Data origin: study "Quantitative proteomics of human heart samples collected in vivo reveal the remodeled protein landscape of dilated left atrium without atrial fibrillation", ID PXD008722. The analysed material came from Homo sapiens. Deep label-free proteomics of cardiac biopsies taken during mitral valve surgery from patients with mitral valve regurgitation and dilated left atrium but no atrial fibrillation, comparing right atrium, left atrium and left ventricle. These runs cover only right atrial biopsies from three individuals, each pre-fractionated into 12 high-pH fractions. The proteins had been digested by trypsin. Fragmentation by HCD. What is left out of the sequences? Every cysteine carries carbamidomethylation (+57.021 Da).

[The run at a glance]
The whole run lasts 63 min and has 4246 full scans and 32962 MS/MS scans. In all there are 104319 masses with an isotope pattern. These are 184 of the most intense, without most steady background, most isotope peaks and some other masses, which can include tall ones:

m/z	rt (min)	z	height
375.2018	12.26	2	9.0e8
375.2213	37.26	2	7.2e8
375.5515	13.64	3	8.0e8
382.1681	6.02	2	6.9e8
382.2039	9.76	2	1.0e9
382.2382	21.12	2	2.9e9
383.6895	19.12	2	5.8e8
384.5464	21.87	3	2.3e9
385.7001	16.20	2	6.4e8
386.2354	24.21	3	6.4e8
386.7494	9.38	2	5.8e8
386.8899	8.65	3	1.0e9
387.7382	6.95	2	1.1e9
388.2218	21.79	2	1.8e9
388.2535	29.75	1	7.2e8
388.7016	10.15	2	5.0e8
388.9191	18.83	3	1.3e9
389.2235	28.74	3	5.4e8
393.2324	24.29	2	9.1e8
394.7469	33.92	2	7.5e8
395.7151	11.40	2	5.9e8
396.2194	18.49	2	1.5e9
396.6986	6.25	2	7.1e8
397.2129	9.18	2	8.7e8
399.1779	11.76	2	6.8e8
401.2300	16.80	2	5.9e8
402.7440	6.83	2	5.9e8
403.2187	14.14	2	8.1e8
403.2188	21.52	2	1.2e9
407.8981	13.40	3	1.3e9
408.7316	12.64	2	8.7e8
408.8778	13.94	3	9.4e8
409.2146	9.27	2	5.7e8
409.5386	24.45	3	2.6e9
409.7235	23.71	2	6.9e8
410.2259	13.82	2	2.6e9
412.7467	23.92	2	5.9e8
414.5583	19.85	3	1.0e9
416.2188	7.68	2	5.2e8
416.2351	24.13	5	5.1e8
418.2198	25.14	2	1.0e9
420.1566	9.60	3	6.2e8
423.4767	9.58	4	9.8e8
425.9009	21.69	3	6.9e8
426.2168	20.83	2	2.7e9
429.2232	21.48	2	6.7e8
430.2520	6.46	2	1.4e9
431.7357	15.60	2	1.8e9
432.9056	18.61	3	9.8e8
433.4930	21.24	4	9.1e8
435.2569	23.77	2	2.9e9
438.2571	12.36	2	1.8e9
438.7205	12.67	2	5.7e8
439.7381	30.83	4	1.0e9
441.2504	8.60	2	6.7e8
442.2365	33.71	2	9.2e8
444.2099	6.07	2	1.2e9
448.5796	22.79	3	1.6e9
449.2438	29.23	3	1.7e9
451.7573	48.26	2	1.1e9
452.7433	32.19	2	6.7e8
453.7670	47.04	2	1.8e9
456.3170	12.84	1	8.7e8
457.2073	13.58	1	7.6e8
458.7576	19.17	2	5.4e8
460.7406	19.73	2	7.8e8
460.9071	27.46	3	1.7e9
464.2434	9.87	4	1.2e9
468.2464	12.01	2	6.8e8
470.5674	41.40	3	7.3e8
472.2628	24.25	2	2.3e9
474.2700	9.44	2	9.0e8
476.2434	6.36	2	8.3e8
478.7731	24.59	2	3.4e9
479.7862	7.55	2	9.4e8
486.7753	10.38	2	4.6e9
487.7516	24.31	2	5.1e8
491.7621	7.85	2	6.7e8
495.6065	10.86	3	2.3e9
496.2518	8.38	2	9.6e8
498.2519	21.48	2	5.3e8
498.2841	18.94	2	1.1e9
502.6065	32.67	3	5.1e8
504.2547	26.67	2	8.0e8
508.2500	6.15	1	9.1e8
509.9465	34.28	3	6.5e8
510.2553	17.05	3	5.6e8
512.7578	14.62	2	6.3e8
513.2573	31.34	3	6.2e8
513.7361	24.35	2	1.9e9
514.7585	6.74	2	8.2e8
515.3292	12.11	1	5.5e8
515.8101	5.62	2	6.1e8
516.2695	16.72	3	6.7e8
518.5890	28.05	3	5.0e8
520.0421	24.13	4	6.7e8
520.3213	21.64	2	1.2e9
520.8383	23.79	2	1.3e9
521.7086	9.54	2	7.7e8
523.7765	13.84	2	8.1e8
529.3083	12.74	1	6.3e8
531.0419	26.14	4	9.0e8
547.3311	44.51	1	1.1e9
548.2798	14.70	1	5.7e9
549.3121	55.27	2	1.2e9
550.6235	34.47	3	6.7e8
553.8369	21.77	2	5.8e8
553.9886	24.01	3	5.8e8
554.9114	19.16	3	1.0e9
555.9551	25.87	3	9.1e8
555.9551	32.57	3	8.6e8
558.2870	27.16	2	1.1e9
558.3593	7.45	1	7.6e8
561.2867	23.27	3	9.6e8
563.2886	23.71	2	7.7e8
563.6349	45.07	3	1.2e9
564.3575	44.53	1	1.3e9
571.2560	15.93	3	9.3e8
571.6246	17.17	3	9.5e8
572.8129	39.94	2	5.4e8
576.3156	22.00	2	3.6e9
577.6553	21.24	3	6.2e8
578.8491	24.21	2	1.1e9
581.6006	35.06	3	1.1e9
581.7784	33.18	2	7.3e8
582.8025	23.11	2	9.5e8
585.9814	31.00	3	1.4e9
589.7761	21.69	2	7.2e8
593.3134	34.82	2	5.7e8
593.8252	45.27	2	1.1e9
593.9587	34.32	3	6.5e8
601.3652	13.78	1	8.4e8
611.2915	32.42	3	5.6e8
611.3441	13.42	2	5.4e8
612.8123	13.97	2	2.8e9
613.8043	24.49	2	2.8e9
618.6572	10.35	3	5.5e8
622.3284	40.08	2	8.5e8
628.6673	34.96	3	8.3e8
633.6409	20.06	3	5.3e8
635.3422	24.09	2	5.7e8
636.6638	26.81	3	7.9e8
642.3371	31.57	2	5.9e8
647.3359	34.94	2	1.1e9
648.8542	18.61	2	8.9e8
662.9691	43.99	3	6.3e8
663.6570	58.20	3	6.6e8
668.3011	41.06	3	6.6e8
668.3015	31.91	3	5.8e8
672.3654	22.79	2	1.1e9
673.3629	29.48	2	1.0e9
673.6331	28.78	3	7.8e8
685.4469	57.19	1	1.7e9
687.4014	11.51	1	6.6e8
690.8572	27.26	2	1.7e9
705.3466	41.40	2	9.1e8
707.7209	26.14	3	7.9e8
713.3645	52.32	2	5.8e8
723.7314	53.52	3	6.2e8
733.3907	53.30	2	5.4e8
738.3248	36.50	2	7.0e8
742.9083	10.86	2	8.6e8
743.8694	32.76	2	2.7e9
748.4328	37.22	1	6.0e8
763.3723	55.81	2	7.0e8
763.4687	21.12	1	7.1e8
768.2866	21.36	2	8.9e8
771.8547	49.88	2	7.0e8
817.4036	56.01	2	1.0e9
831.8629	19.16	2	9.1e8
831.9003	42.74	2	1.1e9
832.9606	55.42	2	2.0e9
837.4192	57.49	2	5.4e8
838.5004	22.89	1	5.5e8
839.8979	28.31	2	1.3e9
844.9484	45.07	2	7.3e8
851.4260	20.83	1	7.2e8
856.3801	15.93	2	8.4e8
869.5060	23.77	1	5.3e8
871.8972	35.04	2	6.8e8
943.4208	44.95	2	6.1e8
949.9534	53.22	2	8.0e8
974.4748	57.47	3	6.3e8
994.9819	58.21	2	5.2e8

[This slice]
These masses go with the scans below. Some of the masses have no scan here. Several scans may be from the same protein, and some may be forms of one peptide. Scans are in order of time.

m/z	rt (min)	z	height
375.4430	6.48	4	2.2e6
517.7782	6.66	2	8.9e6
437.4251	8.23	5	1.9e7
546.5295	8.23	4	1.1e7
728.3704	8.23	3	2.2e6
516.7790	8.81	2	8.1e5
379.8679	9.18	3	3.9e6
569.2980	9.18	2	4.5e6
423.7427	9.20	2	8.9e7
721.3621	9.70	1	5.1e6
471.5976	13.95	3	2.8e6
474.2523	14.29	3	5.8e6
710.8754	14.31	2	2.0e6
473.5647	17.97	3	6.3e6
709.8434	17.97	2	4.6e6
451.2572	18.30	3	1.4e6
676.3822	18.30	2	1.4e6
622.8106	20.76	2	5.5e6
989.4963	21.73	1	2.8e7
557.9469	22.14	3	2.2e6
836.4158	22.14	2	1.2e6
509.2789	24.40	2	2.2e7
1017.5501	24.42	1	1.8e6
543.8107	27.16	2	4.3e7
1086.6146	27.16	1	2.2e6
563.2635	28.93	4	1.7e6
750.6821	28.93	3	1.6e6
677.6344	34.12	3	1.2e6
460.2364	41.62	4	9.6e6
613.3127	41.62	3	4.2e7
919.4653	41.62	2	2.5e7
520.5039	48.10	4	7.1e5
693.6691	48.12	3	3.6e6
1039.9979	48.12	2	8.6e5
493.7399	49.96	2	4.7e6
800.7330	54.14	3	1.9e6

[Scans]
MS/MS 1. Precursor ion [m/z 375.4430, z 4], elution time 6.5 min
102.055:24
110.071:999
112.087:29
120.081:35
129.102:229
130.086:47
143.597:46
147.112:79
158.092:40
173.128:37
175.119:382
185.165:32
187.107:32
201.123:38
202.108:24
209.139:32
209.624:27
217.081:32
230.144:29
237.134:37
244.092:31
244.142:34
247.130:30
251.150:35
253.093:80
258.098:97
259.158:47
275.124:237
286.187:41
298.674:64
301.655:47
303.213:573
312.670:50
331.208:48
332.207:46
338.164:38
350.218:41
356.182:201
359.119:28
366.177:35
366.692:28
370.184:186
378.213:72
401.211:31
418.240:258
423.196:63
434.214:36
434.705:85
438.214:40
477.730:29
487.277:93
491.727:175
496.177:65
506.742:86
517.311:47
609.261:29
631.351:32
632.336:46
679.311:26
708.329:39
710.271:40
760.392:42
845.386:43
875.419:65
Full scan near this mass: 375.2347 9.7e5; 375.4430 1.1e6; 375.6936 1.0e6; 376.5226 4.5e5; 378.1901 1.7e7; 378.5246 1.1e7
Interpretation: HHVLHDQN[Deamidated]VDKR
Certainty: more likely than not
Close rivals: HHVLHDQ[Deamidated]NVDKR [less likely]
Protein: 2-oxoglutarate dehydrogenase complex component E1 (OGDH, Q02218)
Assignments, assuming the first: y1 175.12; y2 303.21; y3 418.24; y3++ 209.62; y4 517.31; y4++ 259.16; y5 632.34; y6 760.39; y7 875.42; y7++ 438.21; y8++ 506.74; y8+++ 338.16; b2 275.12; b4 487.28; b4++ 244.14; b5++ 312.67; b6++ 370.18; b7++ 434.21; b8++ 491.73; y1-NH3 158.09; y2-NH3 286.19; y2-NH3++ 143.60; y3-NH3 401.21; b3-H2O 356.18; int HV-CO 209.14; int HV 237.13; int DQ 244.09; int LH 251.15; int HD 253.09; int HVL 350.22; int DQN[Deamidated] 359.12; int LHD 366.18; int HDQN[Deamidated] 496.18; immonium H 110.07; immonium R-NH3 112.09

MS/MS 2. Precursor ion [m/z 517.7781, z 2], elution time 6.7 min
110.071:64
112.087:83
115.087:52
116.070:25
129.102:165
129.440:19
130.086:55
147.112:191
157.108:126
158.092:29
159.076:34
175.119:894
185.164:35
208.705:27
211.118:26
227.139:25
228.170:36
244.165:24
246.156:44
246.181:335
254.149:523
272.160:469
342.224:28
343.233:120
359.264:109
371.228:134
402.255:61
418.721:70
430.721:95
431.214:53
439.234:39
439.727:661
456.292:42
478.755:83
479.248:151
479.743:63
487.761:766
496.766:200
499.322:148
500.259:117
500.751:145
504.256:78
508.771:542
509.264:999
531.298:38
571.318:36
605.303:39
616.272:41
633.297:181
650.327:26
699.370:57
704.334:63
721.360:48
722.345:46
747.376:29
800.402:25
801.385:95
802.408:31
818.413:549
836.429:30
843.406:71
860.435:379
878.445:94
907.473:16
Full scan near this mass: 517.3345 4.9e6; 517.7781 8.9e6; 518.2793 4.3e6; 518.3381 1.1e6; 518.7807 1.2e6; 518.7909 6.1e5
Interpretation: RAFEEARR
Certainty: highly likely
Close rivals: none
Protein: Nexilin (NEXN, Q0ZGT2)
Assignments: y1 175.12; y3 402.26; y4 531.30; y7 878.45; y7++ 439.73; b4 504.26; b5 633.30; b6 704.33; b7 860.44; b7++ 430.72; y1-H2O 157.11; y1-NH3 158.09; y7-NH3++ 431.21; b2-NH3 211.12; b5-NH3 616.27; b7-NH3 843.41; a5 605.30; p-H2O++ 508.77; p-NH3++ 509.26; immonium R-NH3 112.09

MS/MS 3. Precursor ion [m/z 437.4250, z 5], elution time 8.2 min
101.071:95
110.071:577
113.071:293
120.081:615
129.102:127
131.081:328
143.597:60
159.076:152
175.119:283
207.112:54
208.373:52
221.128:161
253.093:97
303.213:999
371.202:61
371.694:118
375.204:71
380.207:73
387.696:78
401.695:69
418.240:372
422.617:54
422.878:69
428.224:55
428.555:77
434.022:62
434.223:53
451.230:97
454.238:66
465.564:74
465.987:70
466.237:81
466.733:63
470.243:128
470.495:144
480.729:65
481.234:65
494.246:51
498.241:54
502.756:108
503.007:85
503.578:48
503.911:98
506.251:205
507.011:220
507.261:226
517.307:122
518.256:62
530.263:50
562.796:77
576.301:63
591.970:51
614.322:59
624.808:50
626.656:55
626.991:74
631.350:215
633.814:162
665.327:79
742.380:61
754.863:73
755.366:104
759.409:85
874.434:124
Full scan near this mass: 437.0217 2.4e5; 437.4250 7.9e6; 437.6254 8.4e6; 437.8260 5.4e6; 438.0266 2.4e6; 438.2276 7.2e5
Interpretation: GTFSHRHHVLHDQNVDKR
Certainty: almost certain
Close rivals: none
Protein: 2-oxoglutarate dehydrogenase complex component E1 (OGDH, Q02218)
Assignments: y1 175.12; y2 303.21; y3 418.24; y4 517.31; y5 631.35; y6 759.41; y6++ 380.21; y7 874.43; y8++ 506.25; y9++ 562.80; y11+++ 454.24; y15+++ 626.66; b2 159.08; b8++ 480.73; b9++ 530.26; b13+++ 518.26; y2-NH3++ 143.60; y5-NH3 614.32; y6-NH3 742.38; y6-H2O++ 371.20; y6-NH3++ 371.69; a2 131.08; p-NH3^5 434.02; int HD 253.09; immonium Q 101.07; immonium H 110.07; immonium F 120.08; p-NH3^5 M+1 434.22; b8++ M+1 481.23; y15+++ M+1 626.99

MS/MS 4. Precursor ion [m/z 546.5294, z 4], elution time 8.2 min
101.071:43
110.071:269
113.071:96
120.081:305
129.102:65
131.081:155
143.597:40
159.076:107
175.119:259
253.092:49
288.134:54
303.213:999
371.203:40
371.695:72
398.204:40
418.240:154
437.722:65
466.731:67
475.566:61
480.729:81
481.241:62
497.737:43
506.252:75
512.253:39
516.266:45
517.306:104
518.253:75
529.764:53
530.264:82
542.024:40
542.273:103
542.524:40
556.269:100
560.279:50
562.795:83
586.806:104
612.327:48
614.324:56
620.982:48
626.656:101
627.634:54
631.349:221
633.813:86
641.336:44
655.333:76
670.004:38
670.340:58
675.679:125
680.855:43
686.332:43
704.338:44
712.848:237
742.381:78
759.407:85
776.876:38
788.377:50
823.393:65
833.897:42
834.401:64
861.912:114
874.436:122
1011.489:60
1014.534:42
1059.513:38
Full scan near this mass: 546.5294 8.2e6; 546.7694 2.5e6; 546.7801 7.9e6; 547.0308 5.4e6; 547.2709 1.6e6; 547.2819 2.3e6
Same neutral mass as scan 3, in a different charge state and at about the same time. Shared peaks include scan 3's y3, y4, y5, y6, y7, y8++, y9++ and y15+++.
Interpretation: GTFSHRHHVLHDQNVDKR
Certainty: almost certain
Close rivals: none
Protein: 2-oxoglutarate dehydrogenase complex component E1 (OGDH, Q02218)
Assignments: y1 175.12; y2 303.21; y3 418.24; y4 517.31; y5 631.35; y6 759.41; y7 874.44; y7++ 437.72; y8 1011.49; y8++ 506.25; y9++ 562.80; y10++ 612.33; y11++ 680.86; y15+++ 626.66; y16+++ 675.68; b2 159.08; b6 686.33; b7 823.39; b8++ 480.73; b9 1059.51; b9++ 530.26; b10++ 586.81; b11++ 655.33; b12++ 712.85; b12+++ 475.57; b13++ 776.88; b13+++ 518.25; b14++ 833.90; b14+++ 556.27; b16+++ 627.63; y2-NH3++ 143.60; y5-NH3 614.32; y6-NH3 742.38; y6-H2O++ 371.20; y6-NH3++ 371.70; y8-NH3++ 497.74; b3-H2O 288.13; b12-NH3++ 704.34; a2 131.08; p-H2O++++ 542.02; p-NH3++++ 542.27; int HD 253.09; immonium Q 101.07; immonium H 110.07; immonium F 120.08; p-NH3++++ M+1 542.52; b14++ M+1 834.40

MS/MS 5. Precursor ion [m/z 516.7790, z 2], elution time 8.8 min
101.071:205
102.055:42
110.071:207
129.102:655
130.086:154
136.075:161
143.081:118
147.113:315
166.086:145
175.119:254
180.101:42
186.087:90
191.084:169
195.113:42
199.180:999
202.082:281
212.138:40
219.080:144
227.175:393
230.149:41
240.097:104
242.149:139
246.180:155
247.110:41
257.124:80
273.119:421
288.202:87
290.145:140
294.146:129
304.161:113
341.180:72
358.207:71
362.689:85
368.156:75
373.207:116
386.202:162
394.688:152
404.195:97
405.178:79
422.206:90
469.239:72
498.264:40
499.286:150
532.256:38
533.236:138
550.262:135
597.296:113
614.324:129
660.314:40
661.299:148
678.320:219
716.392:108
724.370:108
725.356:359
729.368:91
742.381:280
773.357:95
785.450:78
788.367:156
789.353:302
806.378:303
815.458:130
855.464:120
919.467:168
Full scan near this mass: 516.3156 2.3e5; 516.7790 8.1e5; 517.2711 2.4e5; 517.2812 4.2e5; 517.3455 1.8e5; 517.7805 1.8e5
Interpretation: ILQQQQM[Oxidation]K
Certainty: almost certain
Close rivals: none
Protein: CREB-binding protein (CREBBP, Q92793)
Assignments: y1 147.11; y2 294.15; y3 422.21; y4 550.26; y5 678.32; y6 806.38; y7 919.47; b2 227.18; y1-H2O 129.10; y1-NH3 130.09; y2-CH4SO 230.15; y3-CH4SO 358.21; y3-H2O 404.20; y3-NH3 405.18; y4-H2O 532.26; y4-NH3 533.24; y5-CH4SO 614.32; y5-NH3 661.30; y6-CH4SO 742.38; y6-NH3 789.35; y7-CH4SO 855.46; a2 199.18; int LQQQ 498.26; immonium Q 101.07

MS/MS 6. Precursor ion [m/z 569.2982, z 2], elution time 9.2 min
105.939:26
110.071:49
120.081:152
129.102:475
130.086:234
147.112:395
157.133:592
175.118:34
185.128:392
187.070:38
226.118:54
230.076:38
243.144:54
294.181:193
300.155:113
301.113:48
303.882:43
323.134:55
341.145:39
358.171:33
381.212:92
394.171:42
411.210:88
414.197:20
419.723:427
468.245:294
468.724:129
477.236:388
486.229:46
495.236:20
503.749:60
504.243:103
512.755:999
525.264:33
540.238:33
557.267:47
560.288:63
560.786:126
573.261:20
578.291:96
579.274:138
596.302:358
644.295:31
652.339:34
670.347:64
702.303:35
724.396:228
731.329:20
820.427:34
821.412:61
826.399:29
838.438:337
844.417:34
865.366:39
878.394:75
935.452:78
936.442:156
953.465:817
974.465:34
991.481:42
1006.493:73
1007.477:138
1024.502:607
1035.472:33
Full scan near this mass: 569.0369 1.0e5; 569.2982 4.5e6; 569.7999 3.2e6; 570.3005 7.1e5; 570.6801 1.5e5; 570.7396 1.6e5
Interpretation: IADNKQSSFK
Certainty: almost certain
Close rivals: none
Protein: Inter-alpha-trypsin inhibitor heavy chain H1 (ITIH1, P19827)
Assignments: y1 147.11; y2 294.18; y3 381.21; y4 468.25; y5 596.30; y6 724.40; y7 838.44; y7++ 419.72; y8 953.47; y8++ 477.24; y9 1024.50; y9++ 512.76; b2 185.13; b3 300.16; b4 414.20; b6 670.35; b8 844.42; b9 991.48; y1-H2O 129.10; y1-NH3 130.09; y5-H2O 578.29; y5-NH3 579.27; y7-H2O 820.43; y7-NH3 821.41; y7-NH3++ 411.21; y8-H2O 935.45; y8-NH3 936.44; y8-NH3++ 468.72; y9-H2O 1006.49; y9-NH3 1007.48; y9-H2O++ 503.75; y9-NH3++ 504.24; b5-NH3 525.26; b6-H2O 652.34; b8-H2O 826.40; a2 157.13; p-H2O++ 560.29; p-NH3++ 560.79; int AD 187.07; int DN 230.08; int NK 243.14; int ADN 301.11; int DNK 358.17; int DNKQ 486.23; immonium F 120.08

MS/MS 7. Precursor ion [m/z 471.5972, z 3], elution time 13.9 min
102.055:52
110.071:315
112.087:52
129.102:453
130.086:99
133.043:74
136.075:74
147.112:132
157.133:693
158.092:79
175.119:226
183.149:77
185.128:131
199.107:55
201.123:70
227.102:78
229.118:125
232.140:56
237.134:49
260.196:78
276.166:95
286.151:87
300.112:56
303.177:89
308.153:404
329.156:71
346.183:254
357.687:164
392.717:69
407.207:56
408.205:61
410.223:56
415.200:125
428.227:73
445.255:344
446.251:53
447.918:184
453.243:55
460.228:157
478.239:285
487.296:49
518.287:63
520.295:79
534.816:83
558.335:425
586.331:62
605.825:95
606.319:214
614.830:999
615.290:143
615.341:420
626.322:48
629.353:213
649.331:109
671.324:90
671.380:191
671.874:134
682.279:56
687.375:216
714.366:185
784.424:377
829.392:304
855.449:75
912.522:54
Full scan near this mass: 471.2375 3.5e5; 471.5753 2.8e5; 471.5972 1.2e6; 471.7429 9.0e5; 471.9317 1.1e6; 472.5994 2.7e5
Interpretation: ALCRKPELVNGR
Certainty: almost certain
Close rivals: none
Protein: C4b-binding protein alpha chain (C4BPA, P04003)
Assignments: y1 175.12; y2 232.14; y3 346.18; y4 445.26; y5 558.34; y6 687.38; y7 784.42; y7++ 392.72; y8 912.52; y9++ 534.82; y10++ 614.83; y10+++ 410.22; y11+++ 447.92; b2 185.13; b5 629.35; b7 855.45; b7++ 428.23; y1-NH3 158.09; y3-NH3 329.16; y10-H2O++ 605.83; y10-NH3++ 606.32; a2 157.13; int PE-CO 199.11; int PE 227.10; immonium E 102.06; immonium R-NH3 112.09; immonium C(cam) 133.04

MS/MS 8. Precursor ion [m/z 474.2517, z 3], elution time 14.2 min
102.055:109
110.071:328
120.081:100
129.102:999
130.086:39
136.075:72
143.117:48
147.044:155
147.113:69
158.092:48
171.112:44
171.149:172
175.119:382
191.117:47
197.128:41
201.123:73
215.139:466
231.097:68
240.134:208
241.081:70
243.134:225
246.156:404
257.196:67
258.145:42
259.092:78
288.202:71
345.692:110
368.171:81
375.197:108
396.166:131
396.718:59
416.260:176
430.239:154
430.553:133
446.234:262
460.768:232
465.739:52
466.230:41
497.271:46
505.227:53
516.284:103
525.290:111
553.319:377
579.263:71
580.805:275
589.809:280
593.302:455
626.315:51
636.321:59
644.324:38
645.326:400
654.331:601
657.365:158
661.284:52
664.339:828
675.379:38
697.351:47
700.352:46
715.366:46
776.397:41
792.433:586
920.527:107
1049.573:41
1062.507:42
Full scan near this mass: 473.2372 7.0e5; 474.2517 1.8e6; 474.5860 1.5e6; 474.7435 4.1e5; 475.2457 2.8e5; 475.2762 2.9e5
Interpretation: IEEEKKAFAEAR
Certainty: almost certain
Close rivals: none
Protein: Nexilin (NEXN, Q0ZGT2)
Assignments: y1 175.12; y2 246.16; y3 375.20; y4 446.23; y5 593.30; y6 664.34; y7 792.43; y7++ 396.72; y8 920.53; y8++ 460.77; y9 1049.57; y9++ 525.29; y10++ 589.81; y11++ 654.33; b2 243.13; y1-NH3 158.09; y9-H2O++ 516.28; y10-H2O++ 580.81; y11-H2O++ 645.33; a2 215.14; int EE-CO 231.10; int EK-H2O 240.13; int EE-H2O 241.08; int KK 257.20; int EK 258.15; int EE 259.09; immonium E 102.06; immonium F 120.08

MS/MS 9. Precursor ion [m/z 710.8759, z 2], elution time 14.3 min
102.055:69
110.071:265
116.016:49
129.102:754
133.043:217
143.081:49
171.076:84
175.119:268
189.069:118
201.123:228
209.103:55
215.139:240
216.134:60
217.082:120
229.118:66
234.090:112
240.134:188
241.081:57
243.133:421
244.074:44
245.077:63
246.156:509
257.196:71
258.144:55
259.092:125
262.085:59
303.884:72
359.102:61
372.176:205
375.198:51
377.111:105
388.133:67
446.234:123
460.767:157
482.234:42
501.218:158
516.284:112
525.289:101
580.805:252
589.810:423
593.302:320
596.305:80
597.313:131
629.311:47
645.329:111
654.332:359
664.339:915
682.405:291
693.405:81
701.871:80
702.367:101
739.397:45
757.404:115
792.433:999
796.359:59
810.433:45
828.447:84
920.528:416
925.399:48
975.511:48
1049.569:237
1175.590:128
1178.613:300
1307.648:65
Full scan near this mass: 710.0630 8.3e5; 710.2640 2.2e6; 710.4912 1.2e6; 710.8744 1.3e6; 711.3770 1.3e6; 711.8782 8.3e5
Same neutral mass as scan 8, in a different charge state and at about the same time. Recurring here: that scan's y6, y7, y8, y8++, y9, y9++, y10++ and y11++.
Interpretation: IEEEKKAFAEAR
Certainty: almost certain
Close rivals: none
Protein: Nexilin (NEXN, Q0ZGT2)
Assignments: y1 175.12; y2 246.16; y3 375.20; y4 446.23; y5 593.30; y6 664.34; y7 792.43; y8 920.53; y8++ 460.77; y9 1049.57; y9++ 525.29; y10 1178.61; y10++ 589.81; y11 1307.65; y11++ 654.33; b2 243.13; b3 372.18; b4 501.22; b5 629.31; b6 757.40; b7 828.45; b8 975.51; b10 1175.59; y9-H2O++ 516.28; y10-H2O++ 580.81; y11-H2O++ 645.33; b6-H2O 739.40; b7-H2O 810.43; a2 215.14; p-H2O++ 701.87; int EK-H2O 240.13; int EE-H2O 241.08; int KK 257.20; int EK 258.14; int EE 259.09; int EEE 388.13; immonium E 102.06; p-H2O++ M+1 702.37

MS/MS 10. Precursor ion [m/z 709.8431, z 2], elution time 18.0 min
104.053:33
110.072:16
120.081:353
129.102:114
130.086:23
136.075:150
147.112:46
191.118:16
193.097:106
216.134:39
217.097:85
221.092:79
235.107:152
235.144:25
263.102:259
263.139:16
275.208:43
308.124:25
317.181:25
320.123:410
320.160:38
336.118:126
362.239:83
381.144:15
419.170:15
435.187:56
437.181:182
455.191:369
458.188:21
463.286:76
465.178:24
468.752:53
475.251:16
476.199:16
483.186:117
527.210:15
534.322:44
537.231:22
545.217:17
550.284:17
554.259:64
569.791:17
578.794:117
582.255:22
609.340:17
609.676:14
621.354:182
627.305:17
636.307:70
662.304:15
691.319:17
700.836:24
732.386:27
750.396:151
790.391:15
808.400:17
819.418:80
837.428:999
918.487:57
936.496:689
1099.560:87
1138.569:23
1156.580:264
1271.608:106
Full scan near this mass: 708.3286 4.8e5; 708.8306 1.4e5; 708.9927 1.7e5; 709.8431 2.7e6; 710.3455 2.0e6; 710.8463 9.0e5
Interpretation: FDGYVSESATSKK
Certainty: almost certain
Close rivals: none
Protein: Long-chain fatty acid transport protein 1 (SLC27A1, Q6PCB7)
Assignments: y1 147.11; y2 275.21; y3 362.24; y4 463.29; y5 534.32; y6 621.35; y7 750.40; y8 837.43; y9 936.50; y9++ 468.75; y10 1099.56; y10++ 550.28; y11 1156.58; y11++ 578.79; y12 1271.61; y12++ 636.31; b2 263.10; b3 320.12; b4 483.19; b5 582.26; y1-H2O 129.10; y1-NH3 130.09; y7-H2O 732.39; y8-H2O 819.42; y9-H2O 918.49; y11-H2O 1138.57; y11-H2O++ 569.79; y12-H2O++ 627.31; b4-H2O 465.18; a2 235.11; a4 455.19; a5 554.26; p-H2O++ 700.84; int GY-CO 193.10; int SK 216.13; int GY 221.09; int YV-CO 235.14; int YV 263.14; int TSK 317.18; int GYV 320.16; int DGY 336.12; int DGYV 435.19; immonium F 120.08; immonium Y 136.08

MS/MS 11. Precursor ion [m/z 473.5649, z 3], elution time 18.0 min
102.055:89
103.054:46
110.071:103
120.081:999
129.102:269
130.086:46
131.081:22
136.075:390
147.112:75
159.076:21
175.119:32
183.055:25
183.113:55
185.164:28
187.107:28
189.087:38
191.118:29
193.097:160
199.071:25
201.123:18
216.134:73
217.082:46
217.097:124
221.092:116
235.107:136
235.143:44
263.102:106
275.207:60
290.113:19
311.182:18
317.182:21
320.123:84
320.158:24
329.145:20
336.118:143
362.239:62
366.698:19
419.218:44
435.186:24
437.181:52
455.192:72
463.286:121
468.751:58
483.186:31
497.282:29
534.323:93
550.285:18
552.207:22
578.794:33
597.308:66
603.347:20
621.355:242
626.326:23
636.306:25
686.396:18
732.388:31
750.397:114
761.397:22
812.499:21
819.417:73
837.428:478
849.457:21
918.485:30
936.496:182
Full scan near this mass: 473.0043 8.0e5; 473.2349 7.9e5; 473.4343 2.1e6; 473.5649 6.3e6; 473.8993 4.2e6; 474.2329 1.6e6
Same neutral mass as scan 10, at another charge and at about the same time. Shared peaks include scan 10's y6, y7, y8, y9, y9++, y10++, y11++ and y12++.
Interpretation: FDGYVSESATSKK
Certainty: almost certain
Close rivals: none
Protein: Long-chain fatty acid transport protein 1 (SLC27A1, Q6PCB7)
Assignments: y1 147.11; y2 275.21; y3 362.24; y4 463.29; y5 534.32; y6 621.36; y6++ 311.18; y7 750.40; y8 837.43; y8++ 419.22; y9 936.50; y9++ 468.75; y10++ 550.29; y11++ 578.79; y12++ 636.31; b2 263.10; b3 320.12; b4 483.19; y1-H2O 129.10; y1-NH3 130.09; y6-H2O 603.35; y7-H2O 732.39; y7-H2O++ 366.70; y8-H2O 819.42; y9-H2O 918.49; a2 235.11; a4 455.19; int SA-CO 131.08; int SA 159.08; int VS 187.11; int TS 189.09; int GY-CO 193.10; int SE-H2O 199.07; int SK 216.13; int SE 217.08; int GY 221.09; int TSK 317.18; int GYV 320.16; int DGY 336.12; int DGYV 435.19; immonium E 102.06; immonium F 120.08; immonium Y 136.08

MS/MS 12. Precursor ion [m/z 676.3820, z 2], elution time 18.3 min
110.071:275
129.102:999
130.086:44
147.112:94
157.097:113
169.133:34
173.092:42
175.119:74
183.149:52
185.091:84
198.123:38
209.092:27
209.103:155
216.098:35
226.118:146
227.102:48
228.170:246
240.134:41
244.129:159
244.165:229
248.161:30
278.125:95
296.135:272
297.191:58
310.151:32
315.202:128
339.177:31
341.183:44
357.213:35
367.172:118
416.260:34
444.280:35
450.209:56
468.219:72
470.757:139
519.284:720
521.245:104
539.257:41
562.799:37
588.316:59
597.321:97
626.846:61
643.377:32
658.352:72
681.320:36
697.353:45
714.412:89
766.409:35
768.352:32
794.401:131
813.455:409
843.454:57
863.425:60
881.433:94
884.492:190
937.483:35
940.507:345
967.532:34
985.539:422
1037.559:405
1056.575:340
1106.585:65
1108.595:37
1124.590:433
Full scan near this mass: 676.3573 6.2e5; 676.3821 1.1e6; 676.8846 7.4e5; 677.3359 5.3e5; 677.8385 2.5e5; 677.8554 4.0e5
Interpretation: VKSPPEAGTQLPK
Certainty: almost certain
Close rivals: none
Protein: Protein GPR107 (GPR107, Q5VW38)
Assignments: y1 147.11; y2 244.17; y6 643.38; y7 714.41; y8 843.45; y9 940.51; y9++ 470.76; y10 1037.56; y10++ 519.28; y11 1124.59; y11++ 562.80; y12++ 626.85; b2 228.17; b3 315.20; b8 766.41; b11 1108.60; y1-H2O 129.10; y1-NH3 130.09; y11-H2O 1106.59; b3-H2O 297.19

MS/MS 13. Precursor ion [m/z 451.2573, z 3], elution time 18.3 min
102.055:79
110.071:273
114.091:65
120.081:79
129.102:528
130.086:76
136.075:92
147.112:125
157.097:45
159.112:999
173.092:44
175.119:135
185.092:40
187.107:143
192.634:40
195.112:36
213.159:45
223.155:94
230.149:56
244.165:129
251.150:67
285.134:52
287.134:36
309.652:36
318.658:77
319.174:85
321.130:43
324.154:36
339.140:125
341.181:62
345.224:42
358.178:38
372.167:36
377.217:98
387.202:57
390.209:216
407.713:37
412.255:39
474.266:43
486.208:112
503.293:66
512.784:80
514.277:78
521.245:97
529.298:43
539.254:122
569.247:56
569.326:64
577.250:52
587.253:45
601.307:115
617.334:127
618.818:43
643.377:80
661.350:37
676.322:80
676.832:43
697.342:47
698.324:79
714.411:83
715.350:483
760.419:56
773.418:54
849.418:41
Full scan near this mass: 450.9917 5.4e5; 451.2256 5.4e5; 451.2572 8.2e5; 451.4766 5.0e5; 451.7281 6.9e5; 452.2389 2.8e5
The same neutral mass as scan 12, at another charge and at about the same time. Recurring here: that scan's y1, y2, y6 and y7.
Interpretation: VKSPPEAGTQLPK
Certainty: highly likely
Close rivals: none
Protein: Protein GPR107 (GPR107, Q5VW38)
Assignments: y1 147.11; y2 244.17; y6 643.38; y7 714.41; b4 412.26; y1-H2O 129.10; y1-NH3 130.09; y5-NH3 569.33; immonium E 102.06

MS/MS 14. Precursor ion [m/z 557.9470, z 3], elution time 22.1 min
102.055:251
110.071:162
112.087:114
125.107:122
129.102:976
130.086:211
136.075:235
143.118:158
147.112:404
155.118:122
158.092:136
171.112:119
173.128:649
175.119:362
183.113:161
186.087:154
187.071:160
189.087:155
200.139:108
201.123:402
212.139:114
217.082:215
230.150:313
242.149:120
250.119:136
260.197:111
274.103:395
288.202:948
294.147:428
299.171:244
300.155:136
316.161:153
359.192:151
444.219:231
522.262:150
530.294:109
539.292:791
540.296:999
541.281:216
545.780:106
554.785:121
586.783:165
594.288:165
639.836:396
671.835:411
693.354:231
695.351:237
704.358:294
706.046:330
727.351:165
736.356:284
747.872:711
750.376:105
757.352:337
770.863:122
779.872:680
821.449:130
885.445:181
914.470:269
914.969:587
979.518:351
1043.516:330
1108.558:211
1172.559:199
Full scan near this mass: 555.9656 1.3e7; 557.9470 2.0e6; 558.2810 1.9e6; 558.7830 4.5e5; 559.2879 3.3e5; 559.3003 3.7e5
Interpretation: LSEGLEGTKYSNVM[Oxidation]K
Certainty: almost certain
Close rivals: none
Protein: Nondiscriminating glutamyl-tRNA synthetase EARS2, mitochondrial (EARS2, Q5JPH6)
Assignments: y1 147.11; y2 294.15; y5 594.29; y6 757.35; y7 885.45; y9 1043.52; y9++ 522.26; y10 1172.56; y10++ 586.78; y12++ 671.84; y13++ 736.36; y14++ 779.87; b2 201.12; y1-H2O 129.10; y1-NH3 130.09; y2-CH4SO 230.15; y5-CH4SO 530.29; y6-CH4SO 693.35; y7-CH4SO 821.45; y9-CH4SO 979.52; y10-CH4SO 1108.56; y10-CH4SO++ 554.79; y12-CH4SO++ 639.84; y13-CH4SO++ 704.36; y13-H2O++ 727.35; y14-CH4SO++ 747.87; y14-H2O++ 770.86; b2-H2O 183.11; a2 173.13; int SEG 274.10; int EGL 300.16; immonium E 102.06; immonium Y 136.08

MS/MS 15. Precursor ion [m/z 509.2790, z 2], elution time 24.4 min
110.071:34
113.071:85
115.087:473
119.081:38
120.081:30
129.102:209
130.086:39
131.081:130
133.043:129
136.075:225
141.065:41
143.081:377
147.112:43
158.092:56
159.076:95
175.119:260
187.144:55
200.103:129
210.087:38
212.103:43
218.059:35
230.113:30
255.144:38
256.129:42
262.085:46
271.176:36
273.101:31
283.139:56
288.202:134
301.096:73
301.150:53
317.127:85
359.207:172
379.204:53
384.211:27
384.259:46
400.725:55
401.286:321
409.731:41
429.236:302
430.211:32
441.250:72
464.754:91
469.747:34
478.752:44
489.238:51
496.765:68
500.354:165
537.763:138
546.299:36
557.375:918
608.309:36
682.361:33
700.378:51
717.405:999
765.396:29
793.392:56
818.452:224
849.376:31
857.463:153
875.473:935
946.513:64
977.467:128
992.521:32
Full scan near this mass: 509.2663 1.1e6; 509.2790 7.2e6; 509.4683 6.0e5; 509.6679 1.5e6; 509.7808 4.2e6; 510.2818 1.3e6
Interpretation: AAGTCGVLLR
Certainty: almost certain
Close rivals: none
Protein: Large ribosomal subunit protein uL2m (MRPL2, Q5T653)
Assignments: y1 175.12; y2 288.20; y3 401.29; y4 500.35; y5 557.38; y6 717.41; y6++ 359.21; y7 818.45; y7++ 409.73; y8 875.47; y9 946.51; b2 143.08; b3 200.10; b4 301.15; y1-NH3 158.09; y2-NH3 271.18; y3-NH3 384.26; y6-NH3 700.38; y7-H2O++ 400.73; y8-H2O 857.46; y8-H2O++ 429.24; y9-H2O++ 464.75; b4-H2O 283.14; a2 115.09; int GT-CO 131.08; int GT-H2O 141.07; int GT 159.08; int AGT-H2O 212.10; int CG 218.06; int AGT 230.11; int TC 262.09; int CGV 317.13; int CGVL 430.21; immonium C(cam) 133.04

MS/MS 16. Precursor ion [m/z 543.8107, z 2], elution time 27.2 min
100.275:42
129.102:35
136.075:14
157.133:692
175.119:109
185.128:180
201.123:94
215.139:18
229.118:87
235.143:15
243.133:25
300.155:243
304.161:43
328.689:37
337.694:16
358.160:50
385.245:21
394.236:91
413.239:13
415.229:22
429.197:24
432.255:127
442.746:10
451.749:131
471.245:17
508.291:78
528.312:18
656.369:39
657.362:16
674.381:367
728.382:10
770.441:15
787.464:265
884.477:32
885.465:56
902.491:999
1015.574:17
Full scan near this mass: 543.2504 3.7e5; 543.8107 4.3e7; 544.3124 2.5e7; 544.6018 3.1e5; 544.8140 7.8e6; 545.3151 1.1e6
Interpretation: AIDLEIKER
Certainty: almost certain
Close rivals: none
Protein: Nexilin (NEXN, Q0ZGT2)
Assignments: y1 175.12; y2 304.16; y3 432.26; y5 674.38; y5++ 337.69; y6 787.46; y6++ 394.24; y7 902.49; y7++ 451.75; y8 1015.57; y8++ 508.29; b2 185.13; b3 300.16; b4 413.24; y3-NH3 415.23; y4-NH3 528.31; y5-H2O 656.37; y5-H2O++ 328.69; y6-NH3 770.44; y7-H2O 884.48; y7-NH3 885.47; y7-H2O++ 442.75; a2 157.13; a4 385.25; int ID-CO 201.12; int LE-CO 215.14; int ID 229.12; int LE 243.13; int DLE 358.16; int IDLE 471.25

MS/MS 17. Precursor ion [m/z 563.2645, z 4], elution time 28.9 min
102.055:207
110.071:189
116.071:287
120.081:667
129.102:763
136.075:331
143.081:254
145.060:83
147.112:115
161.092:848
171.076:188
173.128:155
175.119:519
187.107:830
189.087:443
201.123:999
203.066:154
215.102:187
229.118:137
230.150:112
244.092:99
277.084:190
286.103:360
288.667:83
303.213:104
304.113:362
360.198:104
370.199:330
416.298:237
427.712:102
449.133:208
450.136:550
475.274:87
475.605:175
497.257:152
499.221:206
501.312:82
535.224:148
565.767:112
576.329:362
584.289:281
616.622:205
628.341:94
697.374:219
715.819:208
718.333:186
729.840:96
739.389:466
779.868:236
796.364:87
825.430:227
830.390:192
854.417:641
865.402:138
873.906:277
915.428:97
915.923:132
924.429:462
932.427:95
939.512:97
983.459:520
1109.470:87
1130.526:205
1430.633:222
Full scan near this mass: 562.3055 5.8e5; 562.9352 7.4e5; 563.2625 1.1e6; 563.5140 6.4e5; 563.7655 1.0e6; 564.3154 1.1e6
Interpretation: TSDVTSTKGNEFEDYCLKR
Certainty: almost certain
Close rivals: none
Protein: Probable ATP-dependent RNA helicase DDX6 (DDX6, P26196)
Assignments: y1 175.12; y2 303.21; y3 416.30; y4 576.33; y4++ 288.67; y5 739.39; y5++ 370.20; y6 854.42; y6++ 427.71; y7 983.46; y8 1130.53; y8++ 565.77; y11 1430.63; y11++ 715.82; y12++ 779.87; y13++ 830.39; y14++ 873.91; y15++ 924.43; y15+++ 616.62; b2 189.09; b3 304.11; y14-NH3++ 865.40; y15-H2O++ 915.43; y15-NH3++ 915.92; b2-H2O 171.08; b3-H2O 286.10; a2 161.09; int VT-CO 173.13; int DV-CO 187.11; int VT 201.12; int SD 203.07; int DV 215.10; int TK 230.15; int NE 244.09; immonium E 102.06; immonium F 120.08; immonium Y 136.08

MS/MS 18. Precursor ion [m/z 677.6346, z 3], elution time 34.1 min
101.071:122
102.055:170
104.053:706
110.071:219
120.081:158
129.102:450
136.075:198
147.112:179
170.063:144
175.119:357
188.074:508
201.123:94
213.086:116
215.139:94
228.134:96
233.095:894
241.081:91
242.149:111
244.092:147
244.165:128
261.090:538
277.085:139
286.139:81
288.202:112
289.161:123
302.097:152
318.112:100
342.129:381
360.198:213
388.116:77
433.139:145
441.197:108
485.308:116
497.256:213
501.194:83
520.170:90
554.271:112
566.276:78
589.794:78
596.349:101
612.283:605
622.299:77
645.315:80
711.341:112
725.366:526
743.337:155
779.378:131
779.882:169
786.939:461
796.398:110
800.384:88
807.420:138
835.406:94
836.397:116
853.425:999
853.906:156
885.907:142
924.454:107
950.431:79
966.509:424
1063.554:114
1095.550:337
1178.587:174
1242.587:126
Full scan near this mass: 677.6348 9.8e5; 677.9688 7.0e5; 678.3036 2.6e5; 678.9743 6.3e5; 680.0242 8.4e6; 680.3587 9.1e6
Interpretation: MEGDLNEM[Oxidation]EIQLN[Deamidated]HANR
Certainty: almost certain
Close rivals: none
Protein: Myosin-1 (MYH1, P12882) (or a close relative)
Assignments: y1 175.12; y2 289.16; y3 360.20; y4 497.26; y5 612.28; y6 725.37; y7 853.43; y8 966.51; y9 1095.55; y10 1242.59; y12++ 743.34; y15++ 885.91; y16++ 950.43; b2 261.09; b3 318.11; b4 433.14; y7-NH3 836.40; y10-CH4SO 1178.59; y12-CH4SO++ 711.34; y15-CH4SO++ 853.91; a2 233.10; int LN 228.13; int IQ 242.15; int NE 244.09; int EM[Oxidation] 277.09; int GDL 286.14; int EGD 302.10; int NEM[Oxidation]E 520.17; immonium Q 101.07; immonium E 102.06; immonium M 104.05; immonium H 110.07

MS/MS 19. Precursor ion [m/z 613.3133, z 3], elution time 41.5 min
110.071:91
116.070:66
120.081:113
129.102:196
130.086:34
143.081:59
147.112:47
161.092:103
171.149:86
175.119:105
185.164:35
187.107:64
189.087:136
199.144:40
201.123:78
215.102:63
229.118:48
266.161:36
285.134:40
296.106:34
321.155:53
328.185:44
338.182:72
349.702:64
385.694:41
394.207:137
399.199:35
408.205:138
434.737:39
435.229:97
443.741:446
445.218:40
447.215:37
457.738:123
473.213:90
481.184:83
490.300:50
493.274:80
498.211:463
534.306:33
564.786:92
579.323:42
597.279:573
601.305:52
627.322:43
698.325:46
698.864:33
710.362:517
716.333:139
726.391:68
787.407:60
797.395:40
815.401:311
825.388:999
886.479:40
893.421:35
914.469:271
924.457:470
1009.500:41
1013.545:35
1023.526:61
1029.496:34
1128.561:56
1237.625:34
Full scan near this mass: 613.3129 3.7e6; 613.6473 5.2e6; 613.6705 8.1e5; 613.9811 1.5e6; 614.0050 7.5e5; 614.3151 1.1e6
Interpretation: STFHKDVVVDLVCYR
Certainty: almost certain
Close rivals: none
Protein: 2-oxoglutarate dehydrogenase complex component E1 (OGDH, Q02218)
Assignments: y1 175.12; y2 338.18; y3 498.21; y4 597.28; y5 710.36; y6 825.39; y7 924.46; y8 1023.53; y10 1237.63; b2 189.09; b4 473.21; b5 601.31; b6 716.33; b7 815.40; b7++ 408.21; b8 914.47; b8++ 457.74; b9 1013.55; b10 1128.56; b10++ 564.79; y2-NH3 321.16; y3-NH3 481.18; b6-H2O 698.33; b7-H2O 797.40; b7-H2O++ 399.20; a2 161.09; a4 445.22; a7 787.41; a8 886.48; int VV-CO 171.15; int DV-CO 187.11; int VV 199.14; int DL-CO 201.12; int DV 215.10; int DL 229.12; int HK 266.16; int FH 285.13; int VDL 328.19; immonium H 110.07; immonium F 120.08

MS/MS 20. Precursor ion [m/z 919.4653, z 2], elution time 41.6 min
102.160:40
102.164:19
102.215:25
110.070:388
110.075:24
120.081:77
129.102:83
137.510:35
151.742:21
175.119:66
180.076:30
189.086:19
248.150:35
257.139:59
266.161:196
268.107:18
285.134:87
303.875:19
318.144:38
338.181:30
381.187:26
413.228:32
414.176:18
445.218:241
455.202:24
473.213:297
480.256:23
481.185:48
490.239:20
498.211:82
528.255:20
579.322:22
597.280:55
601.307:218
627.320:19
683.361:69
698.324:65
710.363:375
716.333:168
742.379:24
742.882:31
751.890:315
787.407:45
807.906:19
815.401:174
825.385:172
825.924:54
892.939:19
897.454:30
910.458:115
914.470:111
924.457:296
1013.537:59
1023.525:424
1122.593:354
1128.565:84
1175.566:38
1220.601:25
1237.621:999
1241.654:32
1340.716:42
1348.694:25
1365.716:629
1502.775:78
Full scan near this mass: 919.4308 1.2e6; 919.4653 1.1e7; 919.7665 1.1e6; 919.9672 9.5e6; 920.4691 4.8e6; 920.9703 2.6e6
Same neutral mass as scan 19, in a different charge state and at about the same time. Recurring here: scan 19's y2, y3, y4, y5, y6, y7, y8 and y10.
Interpretation: STFHKDVVVDLVCYR
Certainty: almost certain
Close rivals: none
Protein: 2-oxoglutarate dehydrogenase complex component E1 (OGDH, Q02218)
Assignments: y1 175.12; y2 338.18; y3 498.21; y4 597.28; y5 710.36; y6 825.39; y7 924.46; y8 1023.53; y9 1122.59; y10 1237.62; y11 1365.72; y11++ 683.36; y12 1502.78; y12++ 751.89; b2 189.09; b4 473.21; b5 601.31; b6 716.33; b7 815.40; b8 914.47; b9 1013.54; b10 1128.57; b11 1241.65; b12 1340.72; y3-NH3 481.19; y10-NH3 1220.60; y11-NH3 1348.69; y12-H2O++ 742.88; b3-H2O 318.14; b4-H2O 455.20; b6-H2O 698.32; a4 445.22; a7 787.41; p-H2O++ 910.46; int FH-CO 257.14; int HK 266.16; int FH 285.13; int HKD 381.19; int FHK 413.23; int HKDV 480.26; int FHKD 528.26; immonium H 110.07; immonium F 120.08

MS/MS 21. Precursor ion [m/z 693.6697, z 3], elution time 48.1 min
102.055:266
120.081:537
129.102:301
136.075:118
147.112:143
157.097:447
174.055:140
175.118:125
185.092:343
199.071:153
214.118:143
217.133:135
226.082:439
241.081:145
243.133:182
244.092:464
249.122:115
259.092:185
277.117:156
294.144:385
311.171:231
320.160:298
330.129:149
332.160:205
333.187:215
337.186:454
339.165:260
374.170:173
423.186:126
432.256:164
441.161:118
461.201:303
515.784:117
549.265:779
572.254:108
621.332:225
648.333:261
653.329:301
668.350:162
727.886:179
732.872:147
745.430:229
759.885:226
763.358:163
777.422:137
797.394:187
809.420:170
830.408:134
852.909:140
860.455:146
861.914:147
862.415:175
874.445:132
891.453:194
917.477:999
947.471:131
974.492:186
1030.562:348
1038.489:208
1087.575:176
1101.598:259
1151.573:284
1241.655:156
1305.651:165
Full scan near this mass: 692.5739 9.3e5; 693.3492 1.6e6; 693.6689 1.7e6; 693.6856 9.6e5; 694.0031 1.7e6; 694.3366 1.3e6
Interpretation: ENLEEEAIIM[Oxidation]KDVPDW[Trp->Kynurenin]K
Certainty: highly likely
Close rivals: none
Protein: NADH dehydrogenase [ubiquinone] 1 alpha subcomplex subunit 13 (NDUFA13, Q9P0J0)
Assignments: y1 147.11; y2 337.19; y4 549.27; y5 648.33; y6 763.36; y7 891.45; y8 1038.49; y9 1151.57; y11++ 668.35; y12++ 732.87; y13++ 797.39; y14++ 861.91; b2 244.09; y1-H2O 129.10; y2-NH3 320.16; y8-CH4SO 974.49; y9-CH4SO 1087.58; y14-H2O++ 852.91; b2-H2O 226.08; b3-H2O 339.17; a1 102.06; int EEA 330.13; y14++ M+1 862.42

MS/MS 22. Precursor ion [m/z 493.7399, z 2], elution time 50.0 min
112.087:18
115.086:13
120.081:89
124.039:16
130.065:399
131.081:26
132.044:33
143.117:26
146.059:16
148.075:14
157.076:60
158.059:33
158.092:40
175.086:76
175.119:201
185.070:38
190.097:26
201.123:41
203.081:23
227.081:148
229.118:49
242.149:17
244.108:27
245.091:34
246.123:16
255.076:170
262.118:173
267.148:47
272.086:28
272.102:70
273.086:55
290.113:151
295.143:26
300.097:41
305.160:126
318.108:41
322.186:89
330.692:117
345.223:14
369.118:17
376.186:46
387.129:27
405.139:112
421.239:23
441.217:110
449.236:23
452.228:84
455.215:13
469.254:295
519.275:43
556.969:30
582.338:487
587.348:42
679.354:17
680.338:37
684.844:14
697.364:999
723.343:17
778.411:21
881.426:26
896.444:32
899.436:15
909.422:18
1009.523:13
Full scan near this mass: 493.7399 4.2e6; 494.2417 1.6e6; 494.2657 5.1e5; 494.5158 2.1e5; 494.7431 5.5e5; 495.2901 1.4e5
Interpretation: SW[Oxidation]DIFFR
Certainty: highly likely
Close rivals: none
Protein: 2-oxoglutarate dehydrogenase complex component E1 (OGDH, Q02218)
Assignments: y1 175.12; y2 322.19; y3 469.25; y4 582.34; y5 697.36; y6 899.44; b2 290.11; b3 405.14; y1-NH3 158.09; y2-NH3 305.16; y3-NH3 452.23; y5-H2O 679.35; y5-NH3 680.34; y6-H2O 881.43; y6-H2O++ 441.22; b2-H2O 272.10; b3-H2O 387.13; a2 262.12; int DI-CO 201.12; int DI 229.12; int FF-CO 267.15; int FF 295.14; int W[Oxidation]D 318.11; int DIF 376.19; immonium R-NH3 112.09; immonium F 120.08

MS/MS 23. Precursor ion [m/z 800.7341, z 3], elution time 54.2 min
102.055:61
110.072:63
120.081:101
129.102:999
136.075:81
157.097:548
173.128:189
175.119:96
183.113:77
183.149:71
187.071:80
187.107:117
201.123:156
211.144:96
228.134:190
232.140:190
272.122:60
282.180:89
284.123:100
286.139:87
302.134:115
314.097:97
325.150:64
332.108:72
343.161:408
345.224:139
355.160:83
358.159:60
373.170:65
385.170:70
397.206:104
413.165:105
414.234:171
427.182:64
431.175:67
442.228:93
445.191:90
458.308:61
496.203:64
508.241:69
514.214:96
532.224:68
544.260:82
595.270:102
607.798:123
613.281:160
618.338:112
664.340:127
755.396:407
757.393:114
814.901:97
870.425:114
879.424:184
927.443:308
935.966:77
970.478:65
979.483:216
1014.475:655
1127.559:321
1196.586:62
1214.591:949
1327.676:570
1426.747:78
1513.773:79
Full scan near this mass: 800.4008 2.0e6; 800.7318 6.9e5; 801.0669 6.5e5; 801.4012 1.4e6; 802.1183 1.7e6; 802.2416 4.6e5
Interpretation: KPSMPNVSNDLSQKLYATM[Oxidation]EK with an M+3 precursor
Certainty: more likely than not
Close rivals: none
Protein: CREB-binding protein (CREBBP, Q92793), if the peptide is right
Assignments: y5 595.27; y9 1127.56; y10 1214.59; y10++ 607.80; y11 1327.68; y11++ 664.34; b3++ 157.10; y1-H2O 129.10; y10-H2O 1196.59; immonium E 102.06; immonium Y 136.08

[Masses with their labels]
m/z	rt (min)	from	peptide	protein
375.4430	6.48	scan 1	HHVLHDQN[Deamidated]VDKR (site uncertain)	OGDH
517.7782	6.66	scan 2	RAFEEARR	NEXN
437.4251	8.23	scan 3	GTFSHRHHVLHDQNVDKR	OGDH
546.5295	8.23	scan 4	GTFSHRHHVLHDQNVDKR	OGDH
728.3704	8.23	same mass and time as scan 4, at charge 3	GTFSHRHHVLHDQNVDKR	OGDH
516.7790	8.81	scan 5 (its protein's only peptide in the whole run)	ILQQQQM[Oxidation]K	CREBBP (rests on one peptide)
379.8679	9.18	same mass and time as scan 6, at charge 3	IADNKQSSFK	ITIH1
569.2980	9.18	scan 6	IADNKQSSFK	ITIH1
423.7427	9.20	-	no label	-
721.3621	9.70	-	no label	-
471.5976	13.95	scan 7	ALCRKPELVNGR	C4BPA
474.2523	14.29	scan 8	IEEEKKAFAEAR	NEXN
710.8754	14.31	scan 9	IEEEKKAFAEAR	NEXN
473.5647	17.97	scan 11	FDGYVSESATSKK	SLC27A1
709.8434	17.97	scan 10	FDGYVSESATSKK	SLC27A1
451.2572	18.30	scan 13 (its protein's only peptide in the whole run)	VKSPPEAGTQLPK	GPR107 (rests on one peptide)
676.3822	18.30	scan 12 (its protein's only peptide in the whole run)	VKSPPEAGTQLPK	GPR107 (rests on one peptide)
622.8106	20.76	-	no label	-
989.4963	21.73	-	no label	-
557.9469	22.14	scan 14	LSEGLEGTKYSNVM[Oxidation]K	EARS2
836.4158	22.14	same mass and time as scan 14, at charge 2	LSEGLEGTKYSNVM[Oxidation]K	EARS2
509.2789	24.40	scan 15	AAGTCGVLLR	MRPL2
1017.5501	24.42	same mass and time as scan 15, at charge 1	AAGTCGVLLR	MRPL2
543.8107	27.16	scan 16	AIDLEIKER	NEXN
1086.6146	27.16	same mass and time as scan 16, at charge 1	AIDLEIKER	NEXN
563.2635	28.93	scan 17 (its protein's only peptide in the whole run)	TSDVTSTKGNEFEDYCLKR	DDX6 (rests on one peptide)
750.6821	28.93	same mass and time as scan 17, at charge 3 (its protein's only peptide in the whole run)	TSDVTSTKGNEFEDYCLKR	DDX6 (rests on one peptide)
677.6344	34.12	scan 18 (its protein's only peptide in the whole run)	MEGDLNEM[Oxidation]EIQLN[Deamidated]HANR	MYH1 (or a close relative) (rests on one peptide)
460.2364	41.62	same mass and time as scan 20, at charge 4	STFHKDVVVDLVCYR	OGDH
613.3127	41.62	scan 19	STFHKDVVVDLVCYR	OGDH
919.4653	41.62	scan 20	STFHKDVVVDLVCYR	OGDH
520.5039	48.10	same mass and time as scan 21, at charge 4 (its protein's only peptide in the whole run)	ENLEEEAIIM[Oxidation]KDVPDW[Trp->Kynurenin]K	NDUFA13 (rests on one peptide)
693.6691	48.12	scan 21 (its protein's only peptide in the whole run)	ENLEEEAIIM[Oxidation]KDVPDW[Trp->Kynurenin]K	NDUFA13 (rests on one peptide)
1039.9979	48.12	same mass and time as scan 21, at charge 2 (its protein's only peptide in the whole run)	ENLEEEAIIM[Oxidation]KDVPDW[Trp->Kynurenin]K	NDUFA13 (rests on one peptide)
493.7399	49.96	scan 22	SW[Oxidation]DIFFR	OGDH
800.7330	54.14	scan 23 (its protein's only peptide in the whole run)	KPSMPNVSNDLSQKLYATM[Oxidation]EK with an M+3 precursor (uncertain)	CREBBP, if the peptide is right (rests on one peptide)

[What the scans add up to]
- Scans 1, 3, 4, 19, 20 and 22: 4 peptides of 2-oxoglutarate dehydrogenase complex component E1 (OGDH, Q02218). These scans cover residues 75-81, 495-509 and 681-698 of its 1023 residues.
- Scans 2, 8, 9 and 16: 3 peptides of Nexilin (NEXN, Q0ZGT2). These scans cover residues 279-286, 337-348 and 476-484 of its 675 residues.